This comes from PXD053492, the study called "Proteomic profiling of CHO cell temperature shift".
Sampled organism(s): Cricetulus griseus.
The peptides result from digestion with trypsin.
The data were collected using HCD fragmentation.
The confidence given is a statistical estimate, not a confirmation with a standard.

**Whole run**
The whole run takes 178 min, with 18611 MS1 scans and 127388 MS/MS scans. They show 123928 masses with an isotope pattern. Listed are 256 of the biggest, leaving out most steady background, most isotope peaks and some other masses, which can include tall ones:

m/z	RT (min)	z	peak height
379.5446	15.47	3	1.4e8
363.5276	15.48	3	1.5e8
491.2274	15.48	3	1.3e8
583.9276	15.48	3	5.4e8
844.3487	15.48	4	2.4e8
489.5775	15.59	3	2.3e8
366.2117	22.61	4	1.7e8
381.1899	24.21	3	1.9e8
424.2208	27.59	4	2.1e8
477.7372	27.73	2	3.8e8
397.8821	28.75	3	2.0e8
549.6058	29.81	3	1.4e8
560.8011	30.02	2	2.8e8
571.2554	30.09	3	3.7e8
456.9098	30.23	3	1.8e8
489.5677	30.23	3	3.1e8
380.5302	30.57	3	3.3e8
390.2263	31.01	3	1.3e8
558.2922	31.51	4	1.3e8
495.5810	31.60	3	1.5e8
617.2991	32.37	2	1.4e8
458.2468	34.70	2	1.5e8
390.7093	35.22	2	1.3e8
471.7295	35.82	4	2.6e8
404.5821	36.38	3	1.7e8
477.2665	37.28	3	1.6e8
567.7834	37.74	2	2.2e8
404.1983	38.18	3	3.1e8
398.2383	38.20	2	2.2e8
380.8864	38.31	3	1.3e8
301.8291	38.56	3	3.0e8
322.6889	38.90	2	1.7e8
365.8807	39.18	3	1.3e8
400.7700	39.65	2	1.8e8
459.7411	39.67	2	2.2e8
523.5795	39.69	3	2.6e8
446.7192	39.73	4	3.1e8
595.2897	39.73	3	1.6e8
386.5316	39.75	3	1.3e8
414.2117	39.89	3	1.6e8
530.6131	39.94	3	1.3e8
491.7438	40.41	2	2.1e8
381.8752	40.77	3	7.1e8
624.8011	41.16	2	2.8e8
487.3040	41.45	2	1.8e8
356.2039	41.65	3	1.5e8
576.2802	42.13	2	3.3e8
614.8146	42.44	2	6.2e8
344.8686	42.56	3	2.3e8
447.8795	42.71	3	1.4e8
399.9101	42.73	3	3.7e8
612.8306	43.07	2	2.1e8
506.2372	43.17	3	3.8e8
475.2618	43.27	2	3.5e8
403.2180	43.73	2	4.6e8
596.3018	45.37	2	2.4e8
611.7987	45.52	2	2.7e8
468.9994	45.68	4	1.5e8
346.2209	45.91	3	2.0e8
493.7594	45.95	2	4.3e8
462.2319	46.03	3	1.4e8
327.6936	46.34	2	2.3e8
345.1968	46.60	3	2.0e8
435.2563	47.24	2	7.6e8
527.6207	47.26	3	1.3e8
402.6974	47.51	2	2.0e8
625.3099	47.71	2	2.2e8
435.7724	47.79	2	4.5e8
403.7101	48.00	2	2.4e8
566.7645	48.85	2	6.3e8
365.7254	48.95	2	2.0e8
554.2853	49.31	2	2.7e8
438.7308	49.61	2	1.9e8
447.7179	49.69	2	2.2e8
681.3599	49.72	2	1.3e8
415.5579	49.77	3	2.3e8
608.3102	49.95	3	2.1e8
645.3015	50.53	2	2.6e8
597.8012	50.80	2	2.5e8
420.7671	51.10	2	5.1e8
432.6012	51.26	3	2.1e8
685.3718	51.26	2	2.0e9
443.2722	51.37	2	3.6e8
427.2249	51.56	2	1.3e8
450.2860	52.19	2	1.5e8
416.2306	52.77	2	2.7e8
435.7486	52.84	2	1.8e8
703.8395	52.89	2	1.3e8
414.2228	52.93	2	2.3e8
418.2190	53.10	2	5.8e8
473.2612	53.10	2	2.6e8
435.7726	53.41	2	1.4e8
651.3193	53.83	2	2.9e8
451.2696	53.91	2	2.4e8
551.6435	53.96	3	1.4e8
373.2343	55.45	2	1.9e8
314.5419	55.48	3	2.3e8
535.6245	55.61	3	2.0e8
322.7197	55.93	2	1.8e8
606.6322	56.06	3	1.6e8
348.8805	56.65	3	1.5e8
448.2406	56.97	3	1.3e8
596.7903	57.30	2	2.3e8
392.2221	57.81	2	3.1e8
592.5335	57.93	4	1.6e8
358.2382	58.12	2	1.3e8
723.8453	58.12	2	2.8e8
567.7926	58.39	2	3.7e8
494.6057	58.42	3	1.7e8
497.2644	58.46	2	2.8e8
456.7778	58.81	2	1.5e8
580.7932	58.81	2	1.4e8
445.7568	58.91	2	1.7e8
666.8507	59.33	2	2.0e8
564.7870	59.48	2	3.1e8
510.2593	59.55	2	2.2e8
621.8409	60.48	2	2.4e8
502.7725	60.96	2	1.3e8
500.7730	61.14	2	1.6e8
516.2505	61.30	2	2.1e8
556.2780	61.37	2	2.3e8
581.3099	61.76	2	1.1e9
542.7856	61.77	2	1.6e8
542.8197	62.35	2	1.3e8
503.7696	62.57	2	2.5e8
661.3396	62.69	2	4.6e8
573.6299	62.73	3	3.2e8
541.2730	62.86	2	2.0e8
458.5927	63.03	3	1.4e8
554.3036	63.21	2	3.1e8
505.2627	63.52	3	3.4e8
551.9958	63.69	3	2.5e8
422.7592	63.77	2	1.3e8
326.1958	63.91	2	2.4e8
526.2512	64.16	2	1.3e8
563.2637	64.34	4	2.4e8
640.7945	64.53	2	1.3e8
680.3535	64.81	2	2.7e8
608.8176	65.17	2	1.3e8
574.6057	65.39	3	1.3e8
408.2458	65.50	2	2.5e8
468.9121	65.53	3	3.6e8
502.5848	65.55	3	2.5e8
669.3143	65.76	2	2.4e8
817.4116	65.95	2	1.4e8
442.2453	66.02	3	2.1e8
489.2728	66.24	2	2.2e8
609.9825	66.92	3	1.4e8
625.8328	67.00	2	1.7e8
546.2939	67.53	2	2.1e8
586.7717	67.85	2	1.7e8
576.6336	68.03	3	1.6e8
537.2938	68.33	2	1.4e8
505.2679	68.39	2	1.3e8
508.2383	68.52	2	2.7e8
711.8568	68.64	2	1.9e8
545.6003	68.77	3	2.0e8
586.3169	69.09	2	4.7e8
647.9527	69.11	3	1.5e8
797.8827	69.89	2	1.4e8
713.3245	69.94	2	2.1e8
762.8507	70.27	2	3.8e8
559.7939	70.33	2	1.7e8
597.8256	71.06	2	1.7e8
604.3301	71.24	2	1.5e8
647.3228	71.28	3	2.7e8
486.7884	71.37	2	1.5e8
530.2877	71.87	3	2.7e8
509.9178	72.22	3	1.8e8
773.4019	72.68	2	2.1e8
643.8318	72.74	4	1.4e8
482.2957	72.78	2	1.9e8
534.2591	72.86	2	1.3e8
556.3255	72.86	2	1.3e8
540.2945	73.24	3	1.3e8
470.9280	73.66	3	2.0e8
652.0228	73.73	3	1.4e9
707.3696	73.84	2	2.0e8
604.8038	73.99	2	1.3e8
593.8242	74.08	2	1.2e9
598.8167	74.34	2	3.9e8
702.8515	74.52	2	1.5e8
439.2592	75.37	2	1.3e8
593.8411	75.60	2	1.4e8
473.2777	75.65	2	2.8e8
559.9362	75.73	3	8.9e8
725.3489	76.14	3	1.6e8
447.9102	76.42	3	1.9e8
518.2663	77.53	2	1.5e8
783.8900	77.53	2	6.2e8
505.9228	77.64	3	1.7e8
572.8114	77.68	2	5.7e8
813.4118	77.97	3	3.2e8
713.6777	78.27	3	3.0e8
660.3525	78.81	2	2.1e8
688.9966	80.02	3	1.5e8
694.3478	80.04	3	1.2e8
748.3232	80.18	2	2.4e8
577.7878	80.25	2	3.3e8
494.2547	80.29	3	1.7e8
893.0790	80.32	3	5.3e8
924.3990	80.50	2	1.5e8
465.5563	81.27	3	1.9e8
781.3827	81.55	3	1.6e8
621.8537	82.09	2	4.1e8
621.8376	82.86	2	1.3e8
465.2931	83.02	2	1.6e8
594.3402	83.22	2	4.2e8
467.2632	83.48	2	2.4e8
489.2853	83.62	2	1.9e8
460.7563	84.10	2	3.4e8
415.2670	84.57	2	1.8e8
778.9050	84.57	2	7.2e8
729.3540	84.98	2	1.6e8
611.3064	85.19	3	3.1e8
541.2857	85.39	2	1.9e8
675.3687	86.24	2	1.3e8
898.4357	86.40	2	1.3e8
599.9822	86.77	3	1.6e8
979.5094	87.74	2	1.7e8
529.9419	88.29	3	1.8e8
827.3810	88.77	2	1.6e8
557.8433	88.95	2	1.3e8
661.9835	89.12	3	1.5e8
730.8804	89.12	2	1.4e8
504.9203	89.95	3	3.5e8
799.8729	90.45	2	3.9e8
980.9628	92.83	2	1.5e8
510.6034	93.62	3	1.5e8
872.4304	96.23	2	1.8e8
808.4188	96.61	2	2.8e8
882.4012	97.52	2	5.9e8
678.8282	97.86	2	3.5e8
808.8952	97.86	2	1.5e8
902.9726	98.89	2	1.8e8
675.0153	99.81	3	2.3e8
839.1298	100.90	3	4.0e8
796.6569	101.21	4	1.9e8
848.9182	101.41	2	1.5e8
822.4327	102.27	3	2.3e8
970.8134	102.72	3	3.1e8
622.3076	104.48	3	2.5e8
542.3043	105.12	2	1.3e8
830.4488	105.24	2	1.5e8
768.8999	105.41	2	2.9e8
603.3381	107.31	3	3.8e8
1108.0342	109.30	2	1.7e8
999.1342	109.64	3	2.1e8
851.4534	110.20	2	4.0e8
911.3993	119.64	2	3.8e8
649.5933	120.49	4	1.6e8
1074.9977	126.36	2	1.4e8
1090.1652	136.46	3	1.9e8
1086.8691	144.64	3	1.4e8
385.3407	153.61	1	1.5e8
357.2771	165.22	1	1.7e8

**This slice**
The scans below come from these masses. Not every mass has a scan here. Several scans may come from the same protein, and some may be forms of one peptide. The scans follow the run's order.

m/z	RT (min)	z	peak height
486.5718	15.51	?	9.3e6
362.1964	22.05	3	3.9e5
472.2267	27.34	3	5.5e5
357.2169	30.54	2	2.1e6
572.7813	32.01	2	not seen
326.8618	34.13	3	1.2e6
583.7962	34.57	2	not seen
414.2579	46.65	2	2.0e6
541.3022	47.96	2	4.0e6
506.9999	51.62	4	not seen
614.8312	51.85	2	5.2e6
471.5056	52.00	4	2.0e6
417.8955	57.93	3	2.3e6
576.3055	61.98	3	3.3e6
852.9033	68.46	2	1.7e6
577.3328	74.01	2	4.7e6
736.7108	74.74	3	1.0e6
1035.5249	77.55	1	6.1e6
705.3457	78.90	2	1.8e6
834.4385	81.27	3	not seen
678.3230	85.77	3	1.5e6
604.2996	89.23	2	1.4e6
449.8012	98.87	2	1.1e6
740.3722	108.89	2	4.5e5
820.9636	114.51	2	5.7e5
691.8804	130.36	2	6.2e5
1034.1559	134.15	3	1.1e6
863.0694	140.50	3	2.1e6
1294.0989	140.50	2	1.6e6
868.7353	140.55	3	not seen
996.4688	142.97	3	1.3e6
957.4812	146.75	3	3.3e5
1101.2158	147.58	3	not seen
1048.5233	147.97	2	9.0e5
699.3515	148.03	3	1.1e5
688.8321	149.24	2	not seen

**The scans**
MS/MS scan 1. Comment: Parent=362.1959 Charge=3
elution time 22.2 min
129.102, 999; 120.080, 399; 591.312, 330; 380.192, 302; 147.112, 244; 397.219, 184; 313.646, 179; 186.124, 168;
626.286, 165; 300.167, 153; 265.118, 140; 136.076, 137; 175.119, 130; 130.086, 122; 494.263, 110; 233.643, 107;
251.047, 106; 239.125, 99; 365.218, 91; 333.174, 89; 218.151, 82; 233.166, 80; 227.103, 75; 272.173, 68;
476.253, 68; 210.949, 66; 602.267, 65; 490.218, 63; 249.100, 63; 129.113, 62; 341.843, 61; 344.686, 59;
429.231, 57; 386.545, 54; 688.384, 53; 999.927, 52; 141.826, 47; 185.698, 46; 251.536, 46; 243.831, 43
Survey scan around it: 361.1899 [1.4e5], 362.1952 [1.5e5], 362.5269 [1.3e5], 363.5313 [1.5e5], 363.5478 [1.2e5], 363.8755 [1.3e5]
Fragment ions: 120.080 imm(F), 129.102 y1-H2O, 130.086 y1-NH3, 147.112 y1, 186.124 b2, 218.151 y2, 227.103 internal-PE, 239.125 b5-NH3^2+, 272.173 a3, 300.167 b3, 344.686 y6^2+, 365.218 y3, 380.192 b4-NH3, 397.219 b4, 476.253 y4-H2O, 591.312 y5
Putative peptide: GKNPPPEFAK (confidence 0.99)
From: Importin subunit alpha (Kpna6, G3H951)

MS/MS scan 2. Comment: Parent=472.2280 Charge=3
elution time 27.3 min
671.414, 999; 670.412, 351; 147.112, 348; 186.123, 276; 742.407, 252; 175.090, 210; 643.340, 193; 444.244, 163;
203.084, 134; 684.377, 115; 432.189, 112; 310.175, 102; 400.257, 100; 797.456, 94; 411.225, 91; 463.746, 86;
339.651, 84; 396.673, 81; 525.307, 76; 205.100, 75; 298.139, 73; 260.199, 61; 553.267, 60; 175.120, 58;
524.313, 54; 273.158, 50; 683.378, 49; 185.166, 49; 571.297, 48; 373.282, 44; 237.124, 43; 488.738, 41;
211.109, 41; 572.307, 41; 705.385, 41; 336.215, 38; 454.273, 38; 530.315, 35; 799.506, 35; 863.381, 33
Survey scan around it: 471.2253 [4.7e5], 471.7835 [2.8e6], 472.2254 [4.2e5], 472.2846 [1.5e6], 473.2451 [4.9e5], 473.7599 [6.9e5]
Fragment ions: 147.112 y1, 205.100 b3^2+, 211.109 y3-H2O^2+, 310.175 y2, 339.651 b6^2+, 396.673 b7^2+, 432.189 b8^2+, 863.381 b8
Putative peptide: HRDPGDNALEYK (confidence 0.99)
From: non-specific serine/threonine protein kinase (Akt2, A0A9J7H401)

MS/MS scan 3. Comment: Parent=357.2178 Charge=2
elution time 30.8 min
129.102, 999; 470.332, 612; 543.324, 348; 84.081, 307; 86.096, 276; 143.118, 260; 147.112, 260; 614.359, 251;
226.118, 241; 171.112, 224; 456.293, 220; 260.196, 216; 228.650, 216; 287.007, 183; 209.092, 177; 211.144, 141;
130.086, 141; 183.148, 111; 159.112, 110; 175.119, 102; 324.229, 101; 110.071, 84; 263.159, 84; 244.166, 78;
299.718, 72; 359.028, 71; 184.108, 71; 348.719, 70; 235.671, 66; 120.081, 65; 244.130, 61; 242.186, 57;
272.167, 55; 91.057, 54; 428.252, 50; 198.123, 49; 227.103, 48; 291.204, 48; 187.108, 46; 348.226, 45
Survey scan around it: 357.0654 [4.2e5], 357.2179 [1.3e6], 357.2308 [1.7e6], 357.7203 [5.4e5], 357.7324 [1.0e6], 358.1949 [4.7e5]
Fragment ions: 86.096 imm(L/I), 143.118 a2, 171.112 b2, 175.119 y1, 228.650 y4^2+, 263.159 y5-H2O^2+, 272.167 y5^2+, 456.293 y4, 543.324 y5, 614.359 y6
Putative peptide: VASPALR (confidence 0.90)
From: Importin subunit alpha (Kpna6, G3H951)

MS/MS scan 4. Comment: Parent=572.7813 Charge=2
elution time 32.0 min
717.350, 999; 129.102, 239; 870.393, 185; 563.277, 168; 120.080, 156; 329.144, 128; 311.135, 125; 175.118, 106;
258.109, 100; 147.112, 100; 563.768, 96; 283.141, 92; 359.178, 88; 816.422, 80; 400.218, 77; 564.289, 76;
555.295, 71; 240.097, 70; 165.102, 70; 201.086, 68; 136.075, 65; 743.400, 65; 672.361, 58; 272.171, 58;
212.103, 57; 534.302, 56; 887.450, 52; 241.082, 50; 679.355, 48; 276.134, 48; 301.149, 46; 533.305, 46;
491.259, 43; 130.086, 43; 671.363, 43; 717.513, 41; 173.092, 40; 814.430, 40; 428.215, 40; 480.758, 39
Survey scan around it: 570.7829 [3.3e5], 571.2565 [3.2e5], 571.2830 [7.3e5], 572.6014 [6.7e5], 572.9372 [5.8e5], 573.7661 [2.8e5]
Fragment ions: 173.092 internal-EA-CO, 175.118 y1, 201.086 internal-EA, 240.097 b3-H2O, 258.109 b3, 301.149 a4, 311.135 b4-H2O, 329.144 b4, 359.178 y7^2+, 400.218 a5, 428.215 b5, 491.259 y5, 563.768 p-H2O^2+, 717.350 y7, 816.422 y8, 887.450 y9
Putative peptide: EGAAVPEASASR (confidence 0.90)
From: DNA mismatch repair protein (Msh6, A0A9J7JJD7)

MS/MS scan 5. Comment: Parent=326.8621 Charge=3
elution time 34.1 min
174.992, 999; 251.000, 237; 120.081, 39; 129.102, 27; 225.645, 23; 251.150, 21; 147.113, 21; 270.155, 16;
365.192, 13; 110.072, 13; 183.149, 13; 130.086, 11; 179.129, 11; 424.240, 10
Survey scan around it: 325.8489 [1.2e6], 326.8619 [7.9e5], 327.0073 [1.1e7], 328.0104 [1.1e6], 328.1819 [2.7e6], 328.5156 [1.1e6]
Fragment ions: 110.072 imm(H), 129.102 y1-H2O, 130.086 y1-NH3, 147.113 y1, 179.129 y3^2+, 251.150 b2, 365.192 b3, 424.240 y8-H2O^2+
Putative peptide: IHNIGSPLK (confidence 0.90)
From: DNA mismatch repair protein (Msh6, A0A9J7JJD7)

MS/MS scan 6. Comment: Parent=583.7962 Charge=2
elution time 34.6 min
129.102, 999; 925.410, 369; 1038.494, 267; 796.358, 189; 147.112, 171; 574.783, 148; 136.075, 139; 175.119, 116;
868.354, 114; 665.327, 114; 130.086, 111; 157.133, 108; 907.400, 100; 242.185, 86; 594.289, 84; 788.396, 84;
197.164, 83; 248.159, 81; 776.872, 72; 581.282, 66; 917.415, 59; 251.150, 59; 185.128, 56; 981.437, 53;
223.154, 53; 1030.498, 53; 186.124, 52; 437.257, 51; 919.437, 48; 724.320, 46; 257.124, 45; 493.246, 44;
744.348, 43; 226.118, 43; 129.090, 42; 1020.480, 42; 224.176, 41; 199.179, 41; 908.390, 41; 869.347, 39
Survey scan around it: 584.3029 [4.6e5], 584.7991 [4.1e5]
Fragment ions: 129.102 y1-H2O, 130.086 y1-NH3, 147.112 y1, 224.176 b2-H2O, 242.185 b2, 248.159 y2, 493.246 y4, 594.289 y5, 665.327 y6, 788.396 b7, 796.358 y7, 907.400 y8-H2O, 908.390 y8-NH3, 919.437 b8, 925.410 y8, 1020.480 b9, 1038.494 y9
Putative peptide: KLEMATNMTK (confidence 0.99)
From: Switch-associated protein 70 (Swap70, G3I801)

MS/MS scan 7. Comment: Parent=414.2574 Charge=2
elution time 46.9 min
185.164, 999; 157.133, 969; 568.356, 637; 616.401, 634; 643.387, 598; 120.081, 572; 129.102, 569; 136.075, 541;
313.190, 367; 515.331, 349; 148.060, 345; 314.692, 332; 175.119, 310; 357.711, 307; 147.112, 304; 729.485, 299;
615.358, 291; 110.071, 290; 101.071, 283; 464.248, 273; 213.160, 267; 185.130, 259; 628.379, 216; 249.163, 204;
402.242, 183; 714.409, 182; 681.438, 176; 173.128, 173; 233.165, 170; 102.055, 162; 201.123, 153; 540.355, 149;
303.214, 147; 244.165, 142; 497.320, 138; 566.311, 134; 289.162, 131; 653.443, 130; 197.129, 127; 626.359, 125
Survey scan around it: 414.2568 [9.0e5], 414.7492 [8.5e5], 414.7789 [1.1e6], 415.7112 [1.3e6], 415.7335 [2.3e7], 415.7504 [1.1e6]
Fragment ions: 101.071 imm(Q), 157.133 a2, 175.119 y1, 185.130 b2, 289.162 y2, 313.190 b3, 402.242 y3, 497.320 y4-H2O, 515.331 y4, 626.359 y5-NH3, 643.387 y5
Putative peptide: AIQIINR (confidence 0.98)
From: Serine/threonine-protein kinase mTOR (Mtor, A0A9J7F8T9)

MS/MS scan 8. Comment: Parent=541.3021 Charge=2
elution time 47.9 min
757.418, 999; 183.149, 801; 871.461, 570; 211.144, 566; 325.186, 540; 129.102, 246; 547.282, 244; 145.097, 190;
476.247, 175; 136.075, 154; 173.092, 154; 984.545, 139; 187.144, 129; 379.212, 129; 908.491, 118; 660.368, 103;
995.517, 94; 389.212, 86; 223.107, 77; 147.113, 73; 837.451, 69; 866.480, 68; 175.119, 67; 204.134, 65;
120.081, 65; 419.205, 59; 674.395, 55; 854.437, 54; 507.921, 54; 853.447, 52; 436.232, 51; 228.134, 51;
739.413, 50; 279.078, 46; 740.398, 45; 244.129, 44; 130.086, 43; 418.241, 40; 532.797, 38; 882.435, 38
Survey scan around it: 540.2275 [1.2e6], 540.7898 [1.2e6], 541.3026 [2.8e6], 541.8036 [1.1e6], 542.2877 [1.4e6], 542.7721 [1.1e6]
Fragment ions: 129.102 y1-H2O, 130.086 y1-NH3, 147.113 y1, 183.149 a2, 204.134 y2, 211.144 b2, 228.134 internal-LN, 325.186 b3, 379.212 y8^2+, 389.212 y4, 436.232 y9^2+, 476.247 y5, 532.797 p-NH3^2+, 547.282 y6, 660.368 y7, 739.413 y8-H2O, 740.398 y8-NH3, 757.418 y8, 853.447 y9-H2O, 854.437 y9-NH3, 871.461 y9, 984.545 y10
Putative peptide: PLNPLASGQGK (confidence 0.90)

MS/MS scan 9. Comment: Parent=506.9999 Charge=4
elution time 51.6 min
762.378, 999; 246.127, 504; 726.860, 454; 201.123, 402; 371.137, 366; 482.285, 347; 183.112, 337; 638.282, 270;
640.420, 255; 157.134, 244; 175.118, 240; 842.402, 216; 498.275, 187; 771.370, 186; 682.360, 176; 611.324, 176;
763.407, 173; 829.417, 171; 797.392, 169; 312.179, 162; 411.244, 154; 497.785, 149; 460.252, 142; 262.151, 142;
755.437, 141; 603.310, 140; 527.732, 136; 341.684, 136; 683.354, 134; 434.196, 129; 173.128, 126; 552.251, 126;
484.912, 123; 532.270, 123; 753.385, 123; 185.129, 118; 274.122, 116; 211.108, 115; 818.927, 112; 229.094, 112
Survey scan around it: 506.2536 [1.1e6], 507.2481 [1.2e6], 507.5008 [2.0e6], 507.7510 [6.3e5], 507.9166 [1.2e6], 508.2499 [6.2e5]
Fragment ions: 157.134 internal-LA-CO, 175.118 y1, 185.129 internal-LA, 201.123 a2, 211.108 b2-H2O, 246.127 internal-C(+57.02)L-CO, 274.122 internal-C(+57.02)L, 312.179 y2, 341.684 y6^2+, 371.137 b3-H2O, 411.244 y3, 482.285 y4, 484.912 y13^3+, 611.324 y5, 682.360 y6, 683.354 y12^2+, 726.860 y13^2+, 753.385 y14-H2O^2+, 762.378 y14^2+, 797.392 y7, 818.927 y15^2+
Putative peptide: EVC(+57.02)LASDRPTVDAEAVHR (confidence 0.99)
From: DNA mismatch repair protein (Msh6, A0A9J7JJD7)

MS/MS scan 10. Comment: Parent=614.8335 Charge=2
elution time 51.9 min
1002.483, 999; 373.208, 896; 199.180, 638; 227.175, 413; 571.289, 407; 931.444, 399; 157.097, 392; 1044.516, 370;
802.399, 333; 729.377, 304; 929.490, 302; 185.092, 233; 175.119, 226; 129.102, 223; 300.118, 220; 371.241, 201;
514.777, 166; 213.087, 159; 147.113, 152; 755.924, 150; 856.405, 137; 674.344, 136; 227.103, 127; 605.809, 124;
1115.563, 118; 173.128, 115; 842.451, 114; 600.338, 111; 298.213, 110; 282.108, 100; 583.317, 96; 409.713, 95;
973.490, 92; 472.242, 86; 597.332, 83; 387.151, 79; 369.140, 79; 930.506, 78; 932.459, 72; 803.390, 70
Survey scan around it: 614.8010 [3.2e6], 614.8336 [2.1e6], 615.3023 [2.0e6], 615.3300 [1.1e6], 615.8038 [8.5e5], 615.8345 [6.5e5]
Fragment ions: 175.119 y1, 199.180 a2, 227.175 b2, 298.213 b3, 369.140 internal-EQE-H2O, 387.151 internal-EQE, 674.344 y5, 802.399 y6, 931.444 y7, 1002.483 y8, 1115.563 y9
Putative peptide: LLAEQEQLER (confidence 0.90)
From: Switch-associated protein 70 (Swap70, G3I801)

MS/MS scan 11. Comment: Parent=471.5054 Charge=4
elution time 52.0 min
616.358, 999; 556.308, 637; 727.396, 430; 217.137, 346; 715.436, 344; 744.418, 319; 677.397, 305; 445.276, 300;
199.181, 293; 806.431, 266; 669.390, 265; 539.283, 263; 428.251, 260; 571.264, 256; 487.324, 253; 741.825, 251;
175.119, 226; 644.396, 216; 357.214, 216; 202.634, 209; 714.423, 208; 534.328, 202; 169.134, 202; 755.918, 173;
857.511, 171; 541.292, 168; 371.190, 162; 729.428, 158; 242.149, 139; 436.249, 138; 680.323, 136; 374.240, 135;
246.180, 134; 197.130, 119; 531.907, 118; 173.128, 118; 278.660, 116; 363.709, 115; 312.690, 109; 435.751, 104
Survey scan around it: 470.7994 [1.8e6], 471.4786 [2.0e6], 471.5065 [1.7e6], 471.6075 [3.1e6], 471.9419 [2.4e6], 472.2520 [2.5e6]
Fragment ions: 175.119 y1, 202.634 y3^2+, 217.137 a2, 534.328 y9^2+, 729.428 y6, 755.918 y13^2+, 857.511 y7
Putative peptide: IMQEEGQPLKLPDTKR (confidence 0.90)
From: PAT complex subunit CCDC47 (Ccdc47, A0A8C2MWT2)
Likely also present: KVEAQLQELQVK (3+), giving 246.180 y2, 357.214 b3, 374.240 y3, 428.251 b4, 487.324 y4, 556.308 b5, 669.390 b6

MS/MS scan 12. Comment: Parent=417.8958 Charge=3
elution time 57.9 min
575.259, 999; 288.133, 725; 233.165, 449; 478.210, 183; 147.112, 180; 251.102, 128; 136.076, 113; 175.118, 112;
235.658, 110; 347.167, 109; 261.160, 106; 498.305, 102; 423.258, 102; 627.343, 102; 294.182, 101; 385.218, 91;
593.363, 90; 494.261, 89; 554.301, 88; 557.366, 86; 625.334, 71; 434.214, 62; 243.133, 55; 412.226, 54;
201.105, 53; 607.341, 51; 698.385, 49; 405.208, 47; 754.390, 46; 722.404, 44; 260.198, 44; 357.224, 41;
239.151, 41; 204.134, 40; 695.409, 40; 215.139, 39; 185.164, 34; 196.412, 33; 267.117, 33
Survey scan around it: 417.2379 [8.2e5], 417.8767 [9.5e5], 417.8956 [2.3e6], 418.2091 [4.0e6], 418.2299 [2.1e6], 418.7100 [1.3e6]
Fragment ions: 136.076 imm(Y), 147.112 y1, 239.151 b2-NH3, 260.198 y2, 357.224 a3, 385.218 b3, 412.226 p-NH3^3+, 423.258 y3, 498.305 b4, 554.301 y4, 625.334 y5, 627.343 b5, 698.385 b6, 754.390 y6
Putative peptide: VRELEAMYLK (confidence 0.99)
From: Switch-associated protein 70 (Swap70, G3I801)

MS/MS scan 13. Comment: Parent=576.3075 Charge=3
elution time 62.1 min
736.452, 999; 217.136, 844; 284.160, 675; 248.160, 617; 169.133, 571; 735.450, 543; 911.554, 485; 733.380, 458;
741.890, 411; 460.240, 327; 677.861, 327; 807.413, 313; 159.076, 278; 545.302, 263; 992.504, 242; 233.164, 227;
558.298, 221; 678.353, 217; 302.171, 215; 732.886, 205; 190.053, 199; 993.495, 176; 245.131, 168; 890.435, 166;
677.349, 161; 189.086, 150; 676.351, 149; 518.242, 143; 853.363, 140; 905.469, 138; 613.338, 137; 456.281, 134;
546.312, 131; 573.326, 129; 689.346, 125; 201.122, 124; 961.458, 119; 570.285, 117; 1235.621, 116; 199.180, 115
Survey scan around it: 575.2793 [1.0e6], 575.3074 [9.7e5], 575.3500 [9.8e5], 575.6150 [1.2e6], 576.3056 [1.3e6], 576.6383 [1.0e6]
Relative to scan 11, the neutral mass is about 156.09 Da lighter. Moved by the same mass, divided by the ion's charge: scan 11's y6 to 573.326 (y5 here), y9^2+ to 456.281 (y8^2+ here), y13^2+ to 677.861 (y12^2+ here).
Fragment ions: 217.136 a2, 245.131 b2, 248.160 y2, 456.281 y8^2+, 460.240 y4, 573.326 y5, 613.338 y11^2+, 677.861 y12^2+, 732.886 y13-H2O^2+, 733.380 y13-NH3^2+, 741.890 y13^2+, 807.413 y14^2+, 911.554 y8
Putative peptide: IMQEEGQPLKLPDTK (confidence 0.99)
From: PAT complex subunit CCDC47 (Ccdc47, A0A8C2MWT2)

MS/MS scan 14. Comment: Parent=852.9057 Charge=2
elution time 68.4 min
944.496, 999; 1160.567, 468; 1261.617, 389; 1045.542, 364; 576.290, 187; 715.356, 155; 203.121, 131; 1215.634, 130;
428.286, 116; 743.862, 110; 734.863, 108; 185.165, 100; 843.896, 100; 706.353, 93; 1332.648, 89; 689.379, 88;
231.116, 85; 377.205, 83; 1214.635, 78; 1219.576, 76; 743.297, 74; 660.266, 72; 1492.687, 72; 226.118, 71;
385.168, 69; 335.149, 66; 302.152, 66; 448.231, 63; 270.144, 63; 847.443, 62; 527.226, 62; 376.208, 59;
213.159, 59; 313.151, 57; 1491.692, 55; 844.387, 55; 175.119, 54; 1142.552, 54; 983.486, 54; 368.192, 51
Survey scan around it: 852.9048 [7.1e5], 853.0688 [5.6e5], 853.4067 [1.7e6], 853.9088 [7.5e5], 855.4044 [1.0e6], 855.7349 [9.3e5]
Fragment ions: 175.119 y1, 226.118 internal-GPA, 270.144 internal-PAT, 313.151 internal-SGPA, 335.149 y2, 385.168 internal-PATD, 448.231 y3, 527.226 b6-H2O, 576.290 y4, 660.266 b7, 689.379 y5, 706.353 y13-H2O^2+, 715.356 y13^2+, 734.863 y14-H2O^2+, 743.297 b8-H2O, 743.862 y14^2+, 843.896 p-H2O^2+, 844.387 p-NH3^2+, 847.443 y7, 944.496 y8, 1045.542 y9, 1142.552 y10-H2O, 1160.567 y10, 1261.617 y11, 1332.648 y12
Putative peptide: MSGPATDTPSAIQIC(+57.02)R (confidence 0.99)
From: Uncharacterized protein (I79_025397, G3IN85)

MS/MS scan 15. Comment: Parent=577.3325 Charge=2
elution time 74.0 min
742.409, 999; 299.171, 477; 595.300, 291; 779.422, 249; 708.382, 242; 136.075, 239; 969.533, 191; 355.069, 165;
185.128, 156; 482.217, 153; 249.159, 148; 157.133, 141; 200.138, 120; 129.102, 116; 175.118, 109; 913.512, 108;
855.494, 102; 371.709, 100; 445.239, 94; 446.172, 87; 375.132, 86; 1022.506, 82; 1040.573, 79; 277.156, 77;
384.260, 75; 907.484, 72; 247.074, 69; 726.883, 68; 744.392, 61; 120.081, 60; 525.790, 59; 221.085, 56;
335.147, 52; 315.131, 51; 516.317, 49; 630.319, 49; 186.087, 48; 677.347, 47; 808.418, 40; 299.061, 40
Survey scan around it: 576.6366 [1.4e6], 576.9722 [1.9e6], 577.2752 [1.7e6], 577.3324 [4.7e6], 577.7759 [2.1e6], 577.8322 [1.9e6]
Fragment ions: 157.133 a2, 175.118 y1, 185.128 b2, 186.087 internal-AN, 299.171 b3, 371.709 y6^2+, 516.317 y4, 742.409 y6, 855.494 y7, 969.533 y8, 1040.573 y9
Putative peptide: LANLPEEVIR (confidence 0.99)
From: DNA mismatch repair protein (Msh6, A0A9J7JJD7)
Likely also present: MDQAIIFC(+57.02)R (2+), giving 247.074 b2, 335.147 y2, 375.132 b3, 446.172 b4, 482.217 y3, 595.300 y4, 708.382 y5, 779.422 y6, 907.484 y7, 1022.506 y8

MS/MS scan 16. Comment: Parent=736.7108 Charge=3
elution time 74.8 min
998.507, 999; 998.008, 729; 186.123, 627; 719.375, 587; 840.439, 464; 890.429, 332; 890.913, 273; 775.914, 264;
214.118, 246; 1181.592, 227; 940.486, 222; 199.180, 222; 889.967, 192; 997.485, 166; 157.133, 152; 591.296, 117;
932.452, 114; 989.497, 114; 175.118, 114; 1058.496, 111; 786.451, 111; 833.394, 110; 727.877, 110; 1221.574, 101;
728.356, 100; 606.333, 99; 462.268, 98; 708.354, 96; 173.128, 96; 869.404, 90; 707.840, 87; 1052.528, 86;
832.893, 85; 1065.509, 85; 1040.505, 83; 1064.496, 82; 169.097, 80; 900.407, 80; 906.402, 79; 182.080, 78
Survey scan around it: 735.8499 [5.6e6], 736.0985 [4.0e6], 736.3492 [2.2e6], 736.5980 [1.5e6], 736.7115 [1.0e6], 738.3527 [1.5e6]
Fragment ions: 175.118 y1, 186.123 a2, 214.118 b2, 606.333 y11^2+, 719.375 y13^2+, 775.914 y14^2+, 786.451 y7, 840.439 y15^2+, 889.967 y16^2+, 940.486 y17^2+, 989.497 y18-NH3^2+, 997.485 b9, 998.008 y18^2+, 998.507 y9
Putative peptide: NVDTVEIPEGRPDSQVPSLR (confidence 0.99)
From: Immunity-related GTPase family Q protein isoform X1 (LOC113837350, A0A9J7H5K2)

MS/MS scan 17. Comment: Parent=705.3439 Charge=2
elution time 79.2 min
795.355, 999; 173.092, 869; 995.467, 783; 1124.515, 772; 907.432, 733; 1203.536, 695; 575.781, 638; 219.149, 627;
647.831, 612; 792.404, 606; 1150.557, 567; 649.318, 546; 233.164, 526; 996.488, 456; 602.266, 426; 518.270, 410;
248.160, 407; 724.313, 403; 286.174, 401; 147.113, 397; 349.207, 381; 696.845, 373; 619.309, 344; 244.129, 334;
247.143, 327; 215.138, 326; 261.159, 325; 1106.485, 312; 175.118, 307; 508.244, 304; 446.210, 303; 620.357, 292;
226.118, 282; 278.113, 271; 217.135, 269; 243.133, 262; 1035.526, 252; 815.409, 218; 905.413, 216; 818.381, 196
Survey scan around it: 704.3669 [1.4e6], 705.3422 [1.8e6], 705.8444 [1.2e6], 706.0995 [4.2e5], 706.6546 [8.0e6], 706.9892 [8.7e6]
Fragment ions: 147.113 y1, 173.092 b2, 248.160 y2, 286.174 b3, 446.210 y8-NH3^2+, 508.244 y4, 619.309 y11^2+, 724.313 y6, 795.355 y7, 995.467 y9, 1124.515 y10
Putative peptide: TAIESIASEMETK (confidence 0.99)
From: PWWP domain containing 3B (Pwwp3b, A0A8C2LVS9)

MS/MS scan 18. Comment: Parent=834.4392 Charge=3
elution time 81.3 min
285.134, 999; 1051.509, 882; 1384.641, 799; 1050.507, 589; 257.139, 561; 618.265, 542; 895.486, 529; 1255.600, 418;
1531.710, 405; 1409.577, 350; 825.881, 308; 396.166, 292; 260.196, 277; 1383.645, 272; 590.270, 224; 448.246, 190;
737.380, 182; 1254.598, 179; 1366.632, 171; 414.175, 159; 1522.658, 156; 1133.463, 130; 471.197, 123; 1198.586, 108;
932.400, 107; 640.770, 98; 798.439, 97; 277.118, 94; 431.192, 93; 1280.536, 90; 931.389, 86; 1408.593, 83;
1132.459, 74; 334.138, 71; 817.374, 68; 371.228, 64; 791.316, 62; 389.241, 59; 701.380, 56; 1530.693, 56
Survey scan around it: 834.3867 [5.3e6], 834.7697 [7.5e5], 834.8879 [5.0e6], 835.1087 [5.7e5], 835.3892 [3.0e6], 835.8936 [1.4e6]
Fragment ions: 448.246 y9^2+, 701.380 y7, 798.439 y8, 895.486 y9
Putative peptide: LIHSAPGLLDTC(+57.02)SQLPPPSAVAEK (confidence 0.60)
From: Uncharacterized protein (I79_025397, G3IN85), if the peptide is right
Likely also present: HFEGFPTDSNFELK (2+), giving 260.196 y2, 285.134 b2, 389.241 y3, 414.175 b3, 471.197 b4, 618.265 b5, 737.380 y6, 931.389 b8, 1050.507 y9, 1254.598 y11, 1383.645 y12

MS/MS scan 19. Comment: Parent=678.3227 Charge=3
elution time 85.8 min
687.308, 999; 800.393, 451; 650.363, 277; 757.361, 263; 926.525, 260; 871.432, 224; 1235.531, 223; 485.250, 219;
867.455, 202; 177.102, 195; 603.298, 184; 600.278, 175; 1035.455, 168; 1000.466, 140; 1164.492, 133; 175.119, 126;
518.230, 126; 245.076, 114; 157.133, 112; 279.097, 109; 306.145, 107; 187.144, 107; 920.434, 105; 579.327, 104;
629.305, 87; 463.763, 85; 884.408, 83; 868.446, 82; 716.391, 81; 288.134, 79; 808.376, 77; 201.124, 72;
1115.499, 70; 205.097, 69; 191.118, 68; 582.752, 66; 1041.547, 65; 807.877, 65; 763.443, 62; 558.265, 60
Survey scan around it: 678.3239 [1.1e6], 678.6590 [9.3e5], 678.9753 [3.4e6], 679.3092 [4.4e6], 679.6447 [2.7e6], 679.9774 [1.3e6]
Fragment ions: 175.119 y1, 177.102 a2, 205.097 b2, 288.134 b3-H2O, 306.145 b3, 463.763 y7^2+, 603.298 y4, 716.391 y5, 807.877 y13^2+, 808.376 y13^2+ iso1, 926.525 y7, 1041.547 y8
Putative peptide: GFTLADEEEDPLIYQHR (confidence 0.99)
From: Serine/threonine-protein kinase mTOR (Mtor, A0A9J7F8T9)
Likely also present: AFTHTAQYDEAISDYFR (3+), giving 485.250 y3, 558.265 b5, 600.278 y4, 629.305 b6, 687.308 y5, 757.361 b7, 800.393 y6, 871.432 y7, 1035.455 b9, 1115.499 y9, 1164.492 b10, 1235.531 b11

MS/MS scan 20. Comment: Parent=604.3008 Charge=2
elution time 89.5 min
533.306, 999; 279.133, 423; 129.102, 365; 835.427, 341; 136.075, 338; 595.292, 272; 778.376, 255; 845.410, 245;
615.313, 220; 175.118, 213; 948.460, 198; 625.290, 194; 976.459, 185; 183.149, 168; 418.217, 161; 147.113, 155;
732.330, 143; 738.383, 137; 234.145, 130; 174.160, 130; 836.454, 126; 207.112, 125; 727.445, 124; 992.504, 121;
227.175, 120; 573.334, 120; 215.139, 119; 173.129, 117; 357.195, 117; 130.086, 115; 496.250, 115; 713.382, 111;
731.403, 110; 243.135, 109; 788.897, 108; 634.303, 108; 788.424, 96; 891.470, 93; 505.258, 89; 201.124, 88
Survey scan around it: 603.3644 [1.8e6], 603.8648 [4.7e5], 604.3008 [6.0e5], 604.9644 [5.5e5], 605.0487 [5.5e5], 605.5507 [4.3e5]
Fragment ions: 129.102 y1-H2O, 130.086 y1-NH3, 136.075 imm(Y), 147.113 y1, 234.145 y2, 595.292 p-H2O^2+, 615.313 y5, 778.376 y6, 992.504 y8
Putative peptide: QSTLYSFFSK (confidence 0.99)
From: DNA mismatch repair protein (Msh6, A0A9J7JJD7)

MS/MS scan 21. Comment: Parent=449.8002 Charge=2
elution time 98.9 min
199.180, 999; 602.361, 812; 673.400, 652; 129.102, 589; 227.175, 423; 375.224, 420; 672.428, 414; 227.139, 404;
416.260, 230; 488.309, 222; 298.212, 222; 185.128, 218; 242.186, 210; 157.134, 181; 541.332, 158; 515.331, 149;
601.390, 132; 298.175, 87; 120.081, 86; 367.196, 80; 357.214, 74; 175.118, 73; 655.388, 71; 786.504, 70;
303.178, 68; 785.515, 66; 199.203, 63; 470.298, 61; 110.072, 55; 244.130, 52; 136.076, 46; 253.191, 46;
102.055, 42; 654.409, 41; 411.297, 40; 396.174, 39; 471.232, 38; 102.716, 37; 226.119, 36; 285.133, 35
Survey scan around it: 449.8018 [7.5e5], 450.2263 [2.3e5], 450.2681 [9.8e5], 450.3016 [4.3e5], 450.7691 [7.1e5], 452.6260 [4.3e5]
Fragment ions: 157.134 internal-LA-CO, 185.128 internal-LA, 199.180 a2, 227.175 b2, 242.186 internal-IK, 244.130 internal-KD, 298.212 b3, 357.214 y3-H2O, 375.224 y3, 411.297 b4, 470.298 y4-H2O, 488.309 y4, 601.390 y5, 672.428 y6, 785.515 y7
Putative peptide: LLALIKDL (confidence 0.99)
From: DNA mismatch repair protein (Msh6, A0A9J7JJD7)

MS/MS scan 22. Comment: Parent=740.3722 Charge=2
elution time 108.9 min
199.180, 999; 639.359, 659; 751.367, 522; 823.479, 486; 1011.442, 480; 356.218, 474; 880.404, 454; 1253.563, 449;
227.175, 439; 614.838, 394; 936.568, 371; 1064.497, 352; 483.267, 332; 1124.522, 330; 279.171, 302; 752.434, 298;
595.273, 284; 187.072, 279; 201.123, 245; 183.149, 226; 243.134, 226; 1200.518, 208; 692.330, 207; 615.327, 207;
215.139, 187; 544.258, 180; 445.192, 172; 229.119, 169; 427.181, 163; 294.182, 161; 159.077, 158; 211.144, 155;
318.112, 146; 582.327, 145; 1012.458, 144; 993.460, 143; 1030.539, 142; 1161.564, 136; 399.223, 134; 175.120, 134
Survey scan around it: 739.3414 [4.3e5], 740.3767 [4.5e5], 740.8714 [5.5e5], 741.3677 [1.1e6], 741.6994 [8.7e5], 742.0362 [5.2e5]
Fragment ions: 159.077 internal-EG-CO, 187.072 internal-EG, 199.180 a2, 215.139 internal-IE-CO, 227.175 b2, 243.134 internal-IE, 294.182 y2, 318.112 internal-MEG, 356.218 b3, 582.327 b5-H2O, 595.273 y5, 751.367 y7, 880.404 y8, 1011.442 y9, 1124.522 y10, 1253.563 y11
Putative peptide: IIELMEGVADDFK (confidence 0.99)
From: DNA mismatch repair protein (Msh6, A0A9J7JJD7)

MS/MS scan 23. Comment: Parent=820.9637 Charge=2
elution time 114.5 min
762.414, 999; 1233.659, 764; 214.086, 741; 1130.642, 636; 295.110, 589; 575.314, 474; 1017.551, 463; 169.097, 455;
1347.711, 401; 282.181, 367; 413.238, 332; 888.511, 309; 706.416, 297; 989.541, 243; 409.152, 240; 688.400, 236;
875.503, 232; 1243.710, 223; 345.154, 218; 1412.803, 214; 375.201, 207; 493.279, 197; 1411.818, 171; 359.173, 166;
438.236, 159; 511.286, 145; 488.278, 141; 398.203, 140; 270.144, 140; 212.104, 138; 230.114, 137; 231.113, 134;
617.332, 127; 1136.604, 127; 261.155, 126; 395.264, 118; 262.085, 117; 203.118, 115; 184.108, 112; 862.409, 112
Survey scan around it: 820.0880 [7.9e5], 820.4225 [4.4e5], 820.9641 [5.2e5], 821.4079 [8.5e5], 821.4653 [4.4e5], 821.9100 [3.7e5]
Fragment ions: 212.104 b3-H2O, 230.114 b3, 261.155 y2, 270.144 internal-ATP, 282.181 internal-PAI, 375.201 y3, 395.264 internal-PAIL, 398.203 b5, 488.278 y4, 493.279 b6-H2O, 511.286 b6, 575.314 y5, 688.400 y6, 706.416 y13^2+, 888.511 y8, 1017.551 y9, 1130.642 y10, 1243.710 y11, 1411.818 y13
Putative peptide: GATPAILESLISINNK (confidence 0.99)
From: Serine/threonine-protein kinase mTOR (Mtor, A0A9J7F8T9)
Likely also present: FM(+15.99)NPFNLPNLYQK (2+), giving 295.110 b2, 409.152 b3, 438.236 y3, 762.414 y6, 875.503 y7, 989.541 y8, 1136.604 y9, 1233.659 y10, 1347.711 y11

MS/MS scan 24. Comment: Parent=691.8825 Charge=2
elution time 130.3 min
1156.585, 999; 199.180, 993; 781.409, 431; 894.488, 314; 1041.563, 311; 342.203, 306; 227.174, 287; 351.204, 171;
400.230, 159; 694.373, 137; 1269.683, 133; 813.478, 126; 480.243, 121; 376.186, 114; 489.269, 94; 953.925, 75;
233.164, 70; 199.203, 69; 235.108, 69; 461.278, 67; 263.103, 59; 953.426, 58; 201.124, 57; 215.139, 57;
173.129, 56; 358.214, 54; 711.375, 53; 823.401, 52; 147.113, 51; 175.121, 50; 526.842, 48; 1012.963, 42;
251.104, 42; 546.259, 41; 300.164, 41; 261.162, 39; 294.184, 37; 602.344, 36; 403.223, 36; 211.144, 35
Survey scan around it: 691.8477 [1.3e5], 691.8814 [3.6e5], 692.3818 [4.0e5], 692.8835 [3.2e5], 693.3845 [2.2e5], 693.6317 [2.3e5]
Fragment ions: 147.113 y1, 173.129 internal-LS-CO, 199.180 a2, 201.124 internal-LS, 215.139 internal-TL, 227.174 b2, 235.108 internal-DF-CO, 263.103 internal-DF, 294.184 y2, 342.203 b3, 351.204 y3, 376.186 internal-IDF, 461.278 a4, 480.243 y4, 489.269 b4, 602.344 b5, 694.373 y6, 781.409 y7, 894.488 y8, 1041.563 y9, 1156.585 y10, 1269.683 y11
Putative peptide: IIDFLSTLEGFK (confidence 0.99)
From: DNA mismatch repair protein (Msh6, A0A9J7JJD7)

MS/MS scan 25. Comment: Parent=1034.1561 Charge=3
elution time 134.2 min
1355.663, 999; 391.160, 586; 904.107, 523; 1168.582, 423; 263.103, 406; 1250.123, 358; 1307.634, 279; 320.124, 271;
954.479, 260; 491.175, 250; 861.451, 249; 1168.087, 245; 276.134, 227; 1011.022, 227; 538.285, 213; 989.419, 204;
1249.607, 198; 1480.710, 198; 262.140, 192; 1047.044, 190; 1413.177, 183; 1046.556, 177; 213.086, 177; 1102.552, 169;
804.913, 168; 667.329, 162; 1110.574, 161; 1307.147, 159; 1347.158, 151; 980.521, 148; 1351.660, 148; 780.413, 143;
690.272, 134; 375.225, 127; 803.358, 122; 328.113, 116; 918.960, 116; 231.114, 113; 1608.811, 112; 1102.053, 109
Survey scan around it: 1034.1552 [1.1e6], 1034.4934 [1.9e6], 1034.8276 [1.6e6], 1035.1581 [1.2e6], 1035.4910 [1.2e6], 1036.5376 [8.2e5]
Fragment ions: 213.086 internal-DP, 262.140 y2, 263.103 internal-FD, 276.134 b3, 320.124 internal-GFD, 328.113 internal-DPD, 375.225 y3, 391.160 b4, 491.175 internal-DPDY, 538.285 y4, 667.329 y5, 690.272 internal-PDYDQA, 780.413 y6, 804.913 y13^2+, 861.451 y14^2+, 918.960 y15^2+, 954.479 y16^2+, 980.521 y8, 1011.022 y17^2+, 1046.556 y18^2+, 1102.053 y19-NH3^2+, 1102.552 y19-NH3^2+ iso1, 1110.574 y19^2+, 1168.087 y20^2+, 1168.582 y20^2+ iso1, 1249.607 y21^2+, 1307.147 y22^2+, 1347.158 y23-NH3^2+, 1351.660 y11, 1355.663 y23^2+, 1413.177 y24^2+, 1480.710 y12, 1608.811 y13
Putative peptide: AGFDPDYDQALADIKENEQSLLEYLDK (confidence 0.99)
From: DNA mismatch repair protein (Msh6, A0A9J7JJD7)

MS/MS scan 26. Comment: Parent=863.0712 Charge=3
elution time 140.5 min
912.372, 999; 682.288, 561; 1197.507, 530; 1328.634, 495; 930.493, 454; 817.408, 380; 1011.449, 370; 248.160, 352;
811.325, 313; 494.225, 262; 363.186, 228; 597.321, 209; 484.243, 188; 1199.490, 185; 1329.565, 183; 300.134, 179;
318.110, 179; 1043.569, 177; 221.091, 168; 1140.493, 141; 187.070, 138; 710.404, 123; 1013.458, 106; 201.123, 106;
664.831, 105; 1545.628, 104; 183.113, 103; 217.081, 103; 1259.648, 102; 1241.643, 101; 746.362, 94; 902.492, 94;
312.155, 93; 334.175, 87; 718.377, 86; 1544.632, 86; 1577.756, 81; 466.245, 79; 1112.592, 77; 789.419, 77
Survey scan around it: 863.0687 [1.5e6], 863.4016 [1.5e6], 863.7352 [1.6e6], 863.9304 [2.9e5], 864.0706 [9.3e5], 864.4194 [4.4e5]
Fragment ions: 183.113 internal-SL-H2O, 187.070 internal-GE, 201.123 internal-SL, 217.081 internal-SE, 221.091 b2, 248.160 y2, 318.110 internal-EMG, 334.175 b3, 363.186 y3, 494.225 y4, 597.321 internal-PDSLAI, 682.288 y6, 718.377 a7, 746.362 b7, 811.325 y7, 817.408 b8, 902.492 a9, 912.372 y8, 930.493 b9, 1011.449 y9, 1043.569 b10, 1112.592 b11-H2O, 1140.493 y10, 1197.507 y11, 1241.643 b12-H2O, 1259.648 b12, 1544.632 y14, 1545.628 y14 iso1
Putative peptide: YGLPDSLAILSEMGEVTEGMMDTK (confidence 0.99)
From: PAT complex subunit CCDC47 (Ccdc47, A0A8C2MWT2)

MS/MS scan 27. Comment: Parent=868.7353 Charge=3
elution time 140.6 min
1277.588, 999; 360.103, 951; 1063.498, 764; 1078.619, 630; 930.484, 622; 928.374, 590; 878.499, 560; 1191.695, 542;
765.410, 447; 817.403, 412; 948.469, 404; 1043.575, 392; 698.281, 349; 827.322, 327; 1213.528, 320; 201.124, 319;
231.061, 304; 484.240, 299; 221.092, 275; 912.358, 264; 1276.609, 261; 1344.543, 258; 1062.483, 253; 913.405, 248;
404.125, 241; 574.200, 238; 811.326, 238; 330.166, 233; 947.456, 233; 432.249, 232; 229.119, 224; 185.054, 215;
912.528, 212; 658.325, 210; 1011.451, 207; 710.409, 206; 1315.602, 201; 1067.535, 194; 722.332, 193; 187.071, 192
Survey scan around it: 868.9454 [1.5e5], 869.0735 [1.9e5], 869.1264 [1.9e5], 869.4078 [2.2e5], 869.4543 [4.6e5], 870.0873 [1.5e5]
Fragment ions: 221.092 b2, 330.166 internal-LSE, 484.240 internal-PDSLA, 698.281 y6, 817.403 b8, 827.322 y7, 928.374 y8, 930.484 b9, 1043.575 b10, 1344.543 y12
Putative peptide: YGLPDSLAILSEMGEVTEGMM(+15.99)DTK via the M+1 peak (confidence 0.50); YGLPDSLAILSEMGEVTEGM(+15.99)MDTK via the M+1 peak (confidence 0.35)
These differ only in where the modification sits.
From: PAT complex subunit CCDC47 (Ccdc47, A0A8C2MWT2)

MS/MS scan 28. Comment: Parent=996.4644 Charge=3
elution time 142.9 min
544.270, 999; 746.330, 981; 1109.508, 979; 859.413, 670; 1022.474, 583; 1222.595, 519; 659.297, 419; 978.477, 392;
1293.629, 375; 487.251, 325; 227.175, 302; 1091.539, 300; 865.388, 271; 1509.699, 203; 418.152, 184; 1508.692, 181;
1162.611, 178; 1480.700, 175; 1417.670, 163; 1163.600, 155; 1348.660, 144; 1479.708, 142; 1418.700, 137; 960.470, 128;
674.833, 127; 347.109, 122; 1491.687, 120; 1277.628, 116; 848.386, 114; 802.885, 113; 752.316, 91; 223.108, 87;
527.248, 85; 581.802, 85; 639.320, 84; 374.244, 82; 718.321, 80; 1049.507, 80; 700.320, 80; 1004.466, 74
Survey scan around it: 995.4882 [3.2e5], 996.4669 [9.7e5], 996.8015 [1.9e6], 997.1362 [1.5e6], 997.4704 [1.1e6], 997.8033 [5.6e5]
Fragment ions: 227.175 b2, 374.244 b3, 418.152 internal-AC(+57.02)W, 487.251 y4, 527.248 y5-NH3, 544.270 y5, 659.297 y6, 746.330 y7, 859.413 y8, 865.388 b8, 960.470 b9-H2O, 978.477 b9, 1004.466 y9-H2O, 1022.474 y9, 1109.508 y10, 1222.595 y11, 1277.628 b12, 1293.629 y12, 1348.660 b13, 1479.708 y13, 1480.700 a14, 1508.692 b14, 1509.699 b14 iso1
Putative peptide: LLFSSDSDLLADAC(+57.02)WALSYLSDGPNEK (confidence 0.99)
From: Importin subunit alpha (Kpna6, G3H951)

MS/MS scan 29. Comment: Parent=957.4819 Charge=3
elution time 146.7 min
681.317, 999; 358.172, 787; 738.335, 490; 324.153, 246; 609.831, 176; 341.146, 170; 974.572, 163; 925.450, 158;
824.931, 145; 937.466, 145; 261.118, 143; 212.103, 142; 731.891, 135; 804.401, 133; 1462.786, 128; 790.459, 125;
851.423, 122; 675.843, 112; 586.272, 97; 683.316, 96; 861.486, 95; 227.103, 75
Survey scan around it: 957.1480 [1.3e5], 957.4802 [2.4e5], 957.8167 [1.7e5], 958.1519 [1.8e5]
Fragment ions: 212.103 internal-PN, 227.103 internal-PE, 261.118 y2, 324.153 internal-PPE, 341.146 y3-NH3, 358.172 y3, 609.831 b12^2+, 681.317 y6, 731.891 b14^2+, 738.335 y7, 790.459 b8, 824.931 b16^2+, 851.423 y8, 861.486 b9, 974.572 b10, 1462.786 b14
Putative peptide: AAHGVLLQALDEMLADAEAVLGPPEPNQ via the M+1 peak (confidence 0.90)
From: Immunity-related GTPase family Q protein isoform X1 (LOC113837350, A0A9J7H5K2)

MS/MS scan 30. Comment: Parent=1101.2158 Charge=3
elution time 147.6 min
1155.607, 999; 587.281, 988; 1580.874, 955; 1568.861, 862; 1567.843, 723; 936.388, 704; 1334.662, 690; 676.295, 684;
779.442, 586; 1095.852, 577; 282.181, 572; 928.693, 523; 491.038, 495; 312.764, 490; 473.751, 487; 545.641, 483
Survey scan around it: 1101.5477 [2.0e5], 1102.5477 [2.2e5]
Fragment ions: 676.295 b7, 779.442 y6, 936.388 b9, 1155.607 y9, 1567.843 y13
Putative peptide: AGESSMIMEIELQSQVLDAINYVLYDQLK via the M+1 peak (confidence 0.60)
From: F-box only protein 21 isoform X1 (Fbxo21, A0A9J7FZV7), if the peptide is right

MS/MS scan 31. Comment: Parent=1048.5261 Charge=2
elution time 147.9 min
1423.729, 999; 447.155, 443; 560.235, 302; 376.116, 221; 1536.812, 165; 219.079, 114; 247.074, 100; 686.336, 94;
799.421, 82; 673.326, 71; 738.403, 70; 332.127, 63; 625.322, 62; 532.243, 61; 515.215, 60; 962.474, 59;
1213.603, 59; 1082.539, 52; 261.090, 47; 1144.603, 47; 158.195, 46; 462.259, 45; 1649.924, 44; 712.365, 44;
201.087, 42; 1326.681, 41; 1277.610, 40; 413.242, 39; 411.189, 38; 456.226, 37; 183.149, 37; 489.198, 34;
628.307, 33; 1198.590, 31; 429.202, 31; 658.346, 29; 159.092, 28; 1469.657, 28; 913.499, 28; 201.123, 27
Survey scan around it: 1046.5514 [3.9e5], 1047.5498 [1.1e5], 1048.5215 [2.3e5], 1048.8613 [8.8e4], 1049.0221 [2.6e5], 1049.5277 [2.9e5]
Fragment ions: 201.087 internal-EA, 201.123 internal-SI, 219.079 a2, 247.074 b2, 261.090 internal-ME, 332.127 internal-MEA, 376.116 b3, 447.155 b4, 456.226 internal-PLMN, 462.259 y4, 532.243 a5, 560.235 b5, 625.322 y5, 673.326 b6, 686.336 internal-PLMNMV, 712.365 y12^2+, 738.403 y6, 1082.539 y9, 1213.603 y10, 1326.681 y11, 1423.729 y12, 1536.812 y13, 1649.924 y14
Putative peptide: DMEALLPLMNMVIYSIDK (confidence 0.99)
From: PAT complex subunit CCDC47 (Ccdc47, A0A8C2MWT2)

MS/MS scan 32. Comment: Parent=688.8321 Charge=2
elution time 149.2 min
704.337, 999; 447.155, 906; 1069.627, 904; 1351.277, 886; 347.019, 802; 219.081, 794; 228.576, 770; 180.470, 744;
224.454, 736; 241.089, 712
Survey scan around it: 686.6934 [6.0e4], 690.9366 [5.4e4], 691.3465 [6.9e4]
Fragment ions: 219.081 a2, 447.155 b4, 704.337 y6
Putative peptide: DMEALLPLMNMV (confidence 0.60)
From: PAT complex subunit CCDC47 (Ccdc47, A0A8C2MWT2), if the peptide is right

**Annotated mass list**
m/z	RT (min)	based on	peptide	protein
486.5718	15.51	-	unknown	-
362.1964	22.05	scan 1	GKNPPPEFAK	Kpna6
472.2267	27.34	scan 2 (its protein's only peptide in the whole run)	HRDPGDNALEYK	Akt2 (rests on one peptide)
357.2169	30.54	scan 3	VASPALR	Kpna6
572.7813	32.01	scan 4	EGAAVPEASASR	Msh6
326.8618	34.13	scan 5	IHNIGSPLK	Msh6
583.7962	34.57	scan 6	KLEMATNMTK	Swap70
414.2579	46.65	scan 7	AIQIINR	Mtor
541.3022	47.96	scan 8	PLNPLASGQGK	-
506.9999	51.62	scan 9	EVC(+57.02)LASDRPTVDAEAVHR	Msh6
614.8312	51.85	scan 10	LLAEQEQLER	Swap70
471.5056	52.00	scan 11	IMQEEGQPLKLPDTKR	Ccdc47
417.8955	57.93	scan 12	VRELEAMYLK	Swap70
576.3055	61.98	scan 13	IMQEEGQPLKLPDTK	Ccdc47
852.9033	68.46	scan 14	MSGPATDTPSAIQIC(+57.02)R	Uncharacterized protein (G3IN85)
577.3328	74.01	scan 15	LANLPEEVIR	Msh6
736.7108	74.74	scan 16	NVDTVEIPEGRPDSQVPSLR	Immunity-related GTPase family Q protein isoform X1 (A0A9J7H5K2)
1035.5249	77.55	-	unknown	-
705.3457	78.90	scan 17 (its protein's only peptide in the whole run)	TAIESIASEMETK	Pwwp3b (rests on one peptide)
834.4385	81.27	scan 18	LIHSAPGLLDTC(+57.02)SQLPPPSAVAEK (uncertain)	Uncharacterized protein (G3IN85), if the peptide is right
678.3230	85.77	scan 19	GFTLADEEEDPLIYQHR	Mtor
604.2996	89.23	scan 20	QSTLYSFFSK	Msh6
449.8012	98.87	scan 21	LLALIKDL	Msh6
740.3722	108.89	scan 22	IIELMEGVADDFK	Msh6
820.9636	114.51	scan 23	GATPAILESLISINNK	Mtor
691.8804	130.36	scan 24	IIDFLSTLEGFK	Msh6
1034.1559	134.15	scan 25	AGFDPDYDQALADIKENEQSLLEYLDK	Msh6
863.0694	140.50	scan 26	YGLPDSLAILSEMGEVTEGMMDTK	Ccdc47
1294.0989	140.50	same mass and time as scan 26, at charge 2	YGLPDSLAILSEMGEVTEGMMDTK	Ccdc47
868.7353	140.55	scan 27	YGLPDSLAILSEMGEVTEGMM(+15.99)DTK via the M+1 peak (site uncertain)	Ccdc47
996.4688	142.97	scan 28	LLFSSDSDLLADAC(+57.02)WALSYLSDGPNEK	Kpna6
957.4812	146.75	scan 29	AAHGVLLQALDEMLADAEAVLGPPEPNQ via the M+1 peak	Immunity-related GTPase family Q protein isoform X1 (A0A9J7H5K2)
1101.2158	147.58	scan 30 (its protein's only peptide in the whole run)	AGESSMIMEIELQSQVLDAINYVLYDQLK via the M+1 peak (uncertain)	Fbxo21, if the peptide is right (rests on one peptide)
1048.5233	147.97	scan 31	DMEALLPLMNMVIYSIDK	Ccdc47
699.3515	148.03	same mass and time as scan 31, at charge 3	DMEALLPLMNMVIYSIDK	Ccdc47
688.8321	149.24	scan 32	DMEALLPLMNMV (uncertain)	Ccdc47, if the peptide is right

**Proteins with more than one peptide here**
- Scans 1, 3 and 28: 3 peptides of Importin subunit alpha (Kpna6, G3H951). These scans cover residues 240-249, 260-286 and 310-316 of its 536 residues.
- Scans 4, 5, 9, 15, 20, 21, 22, 24 and 25: 9 peptides of DNA mismatch repair protein (Msh6, A0A9J7JJD7). These scans cover residues 4-13, 30-41, 822-830, 852-863, 868-880, 928-954, 1303-1312 and 1333-1358 of its 1358 residues.
- Scans 6, 10 and 12: 3 peptides of Switch-associated protein 70 (Swap70, G3I801). These scans cover residues 330-339, 419-428 and 523-532 of its 585 residues.
- Scans 7, 19 and 23: 3 peptides of Serine/threonine-protein kinase mTOR (Mtor, A0A9J7F8T9). These scans cover residues 1219-1235, 1407-1422 and 2497-2503 of its 2549 residues.
- Scans 11, 13, 26, 27 and 31: 4 peptides of PAT complex subunit CCDC47 (Ccdc47, A0A8C2MWT2). These scans cover residues 293-316, 342-357 and 375-392 of its 483 residues. Scan 32 may belong here too.
- Scans 16 and 29: 2 peptides of Immunity-related GTPase family Q protein isoform X1 (LOC113837350, A0A9J7H5K2). These scans cover residues 37-56 and 568-595 of its 595 residues.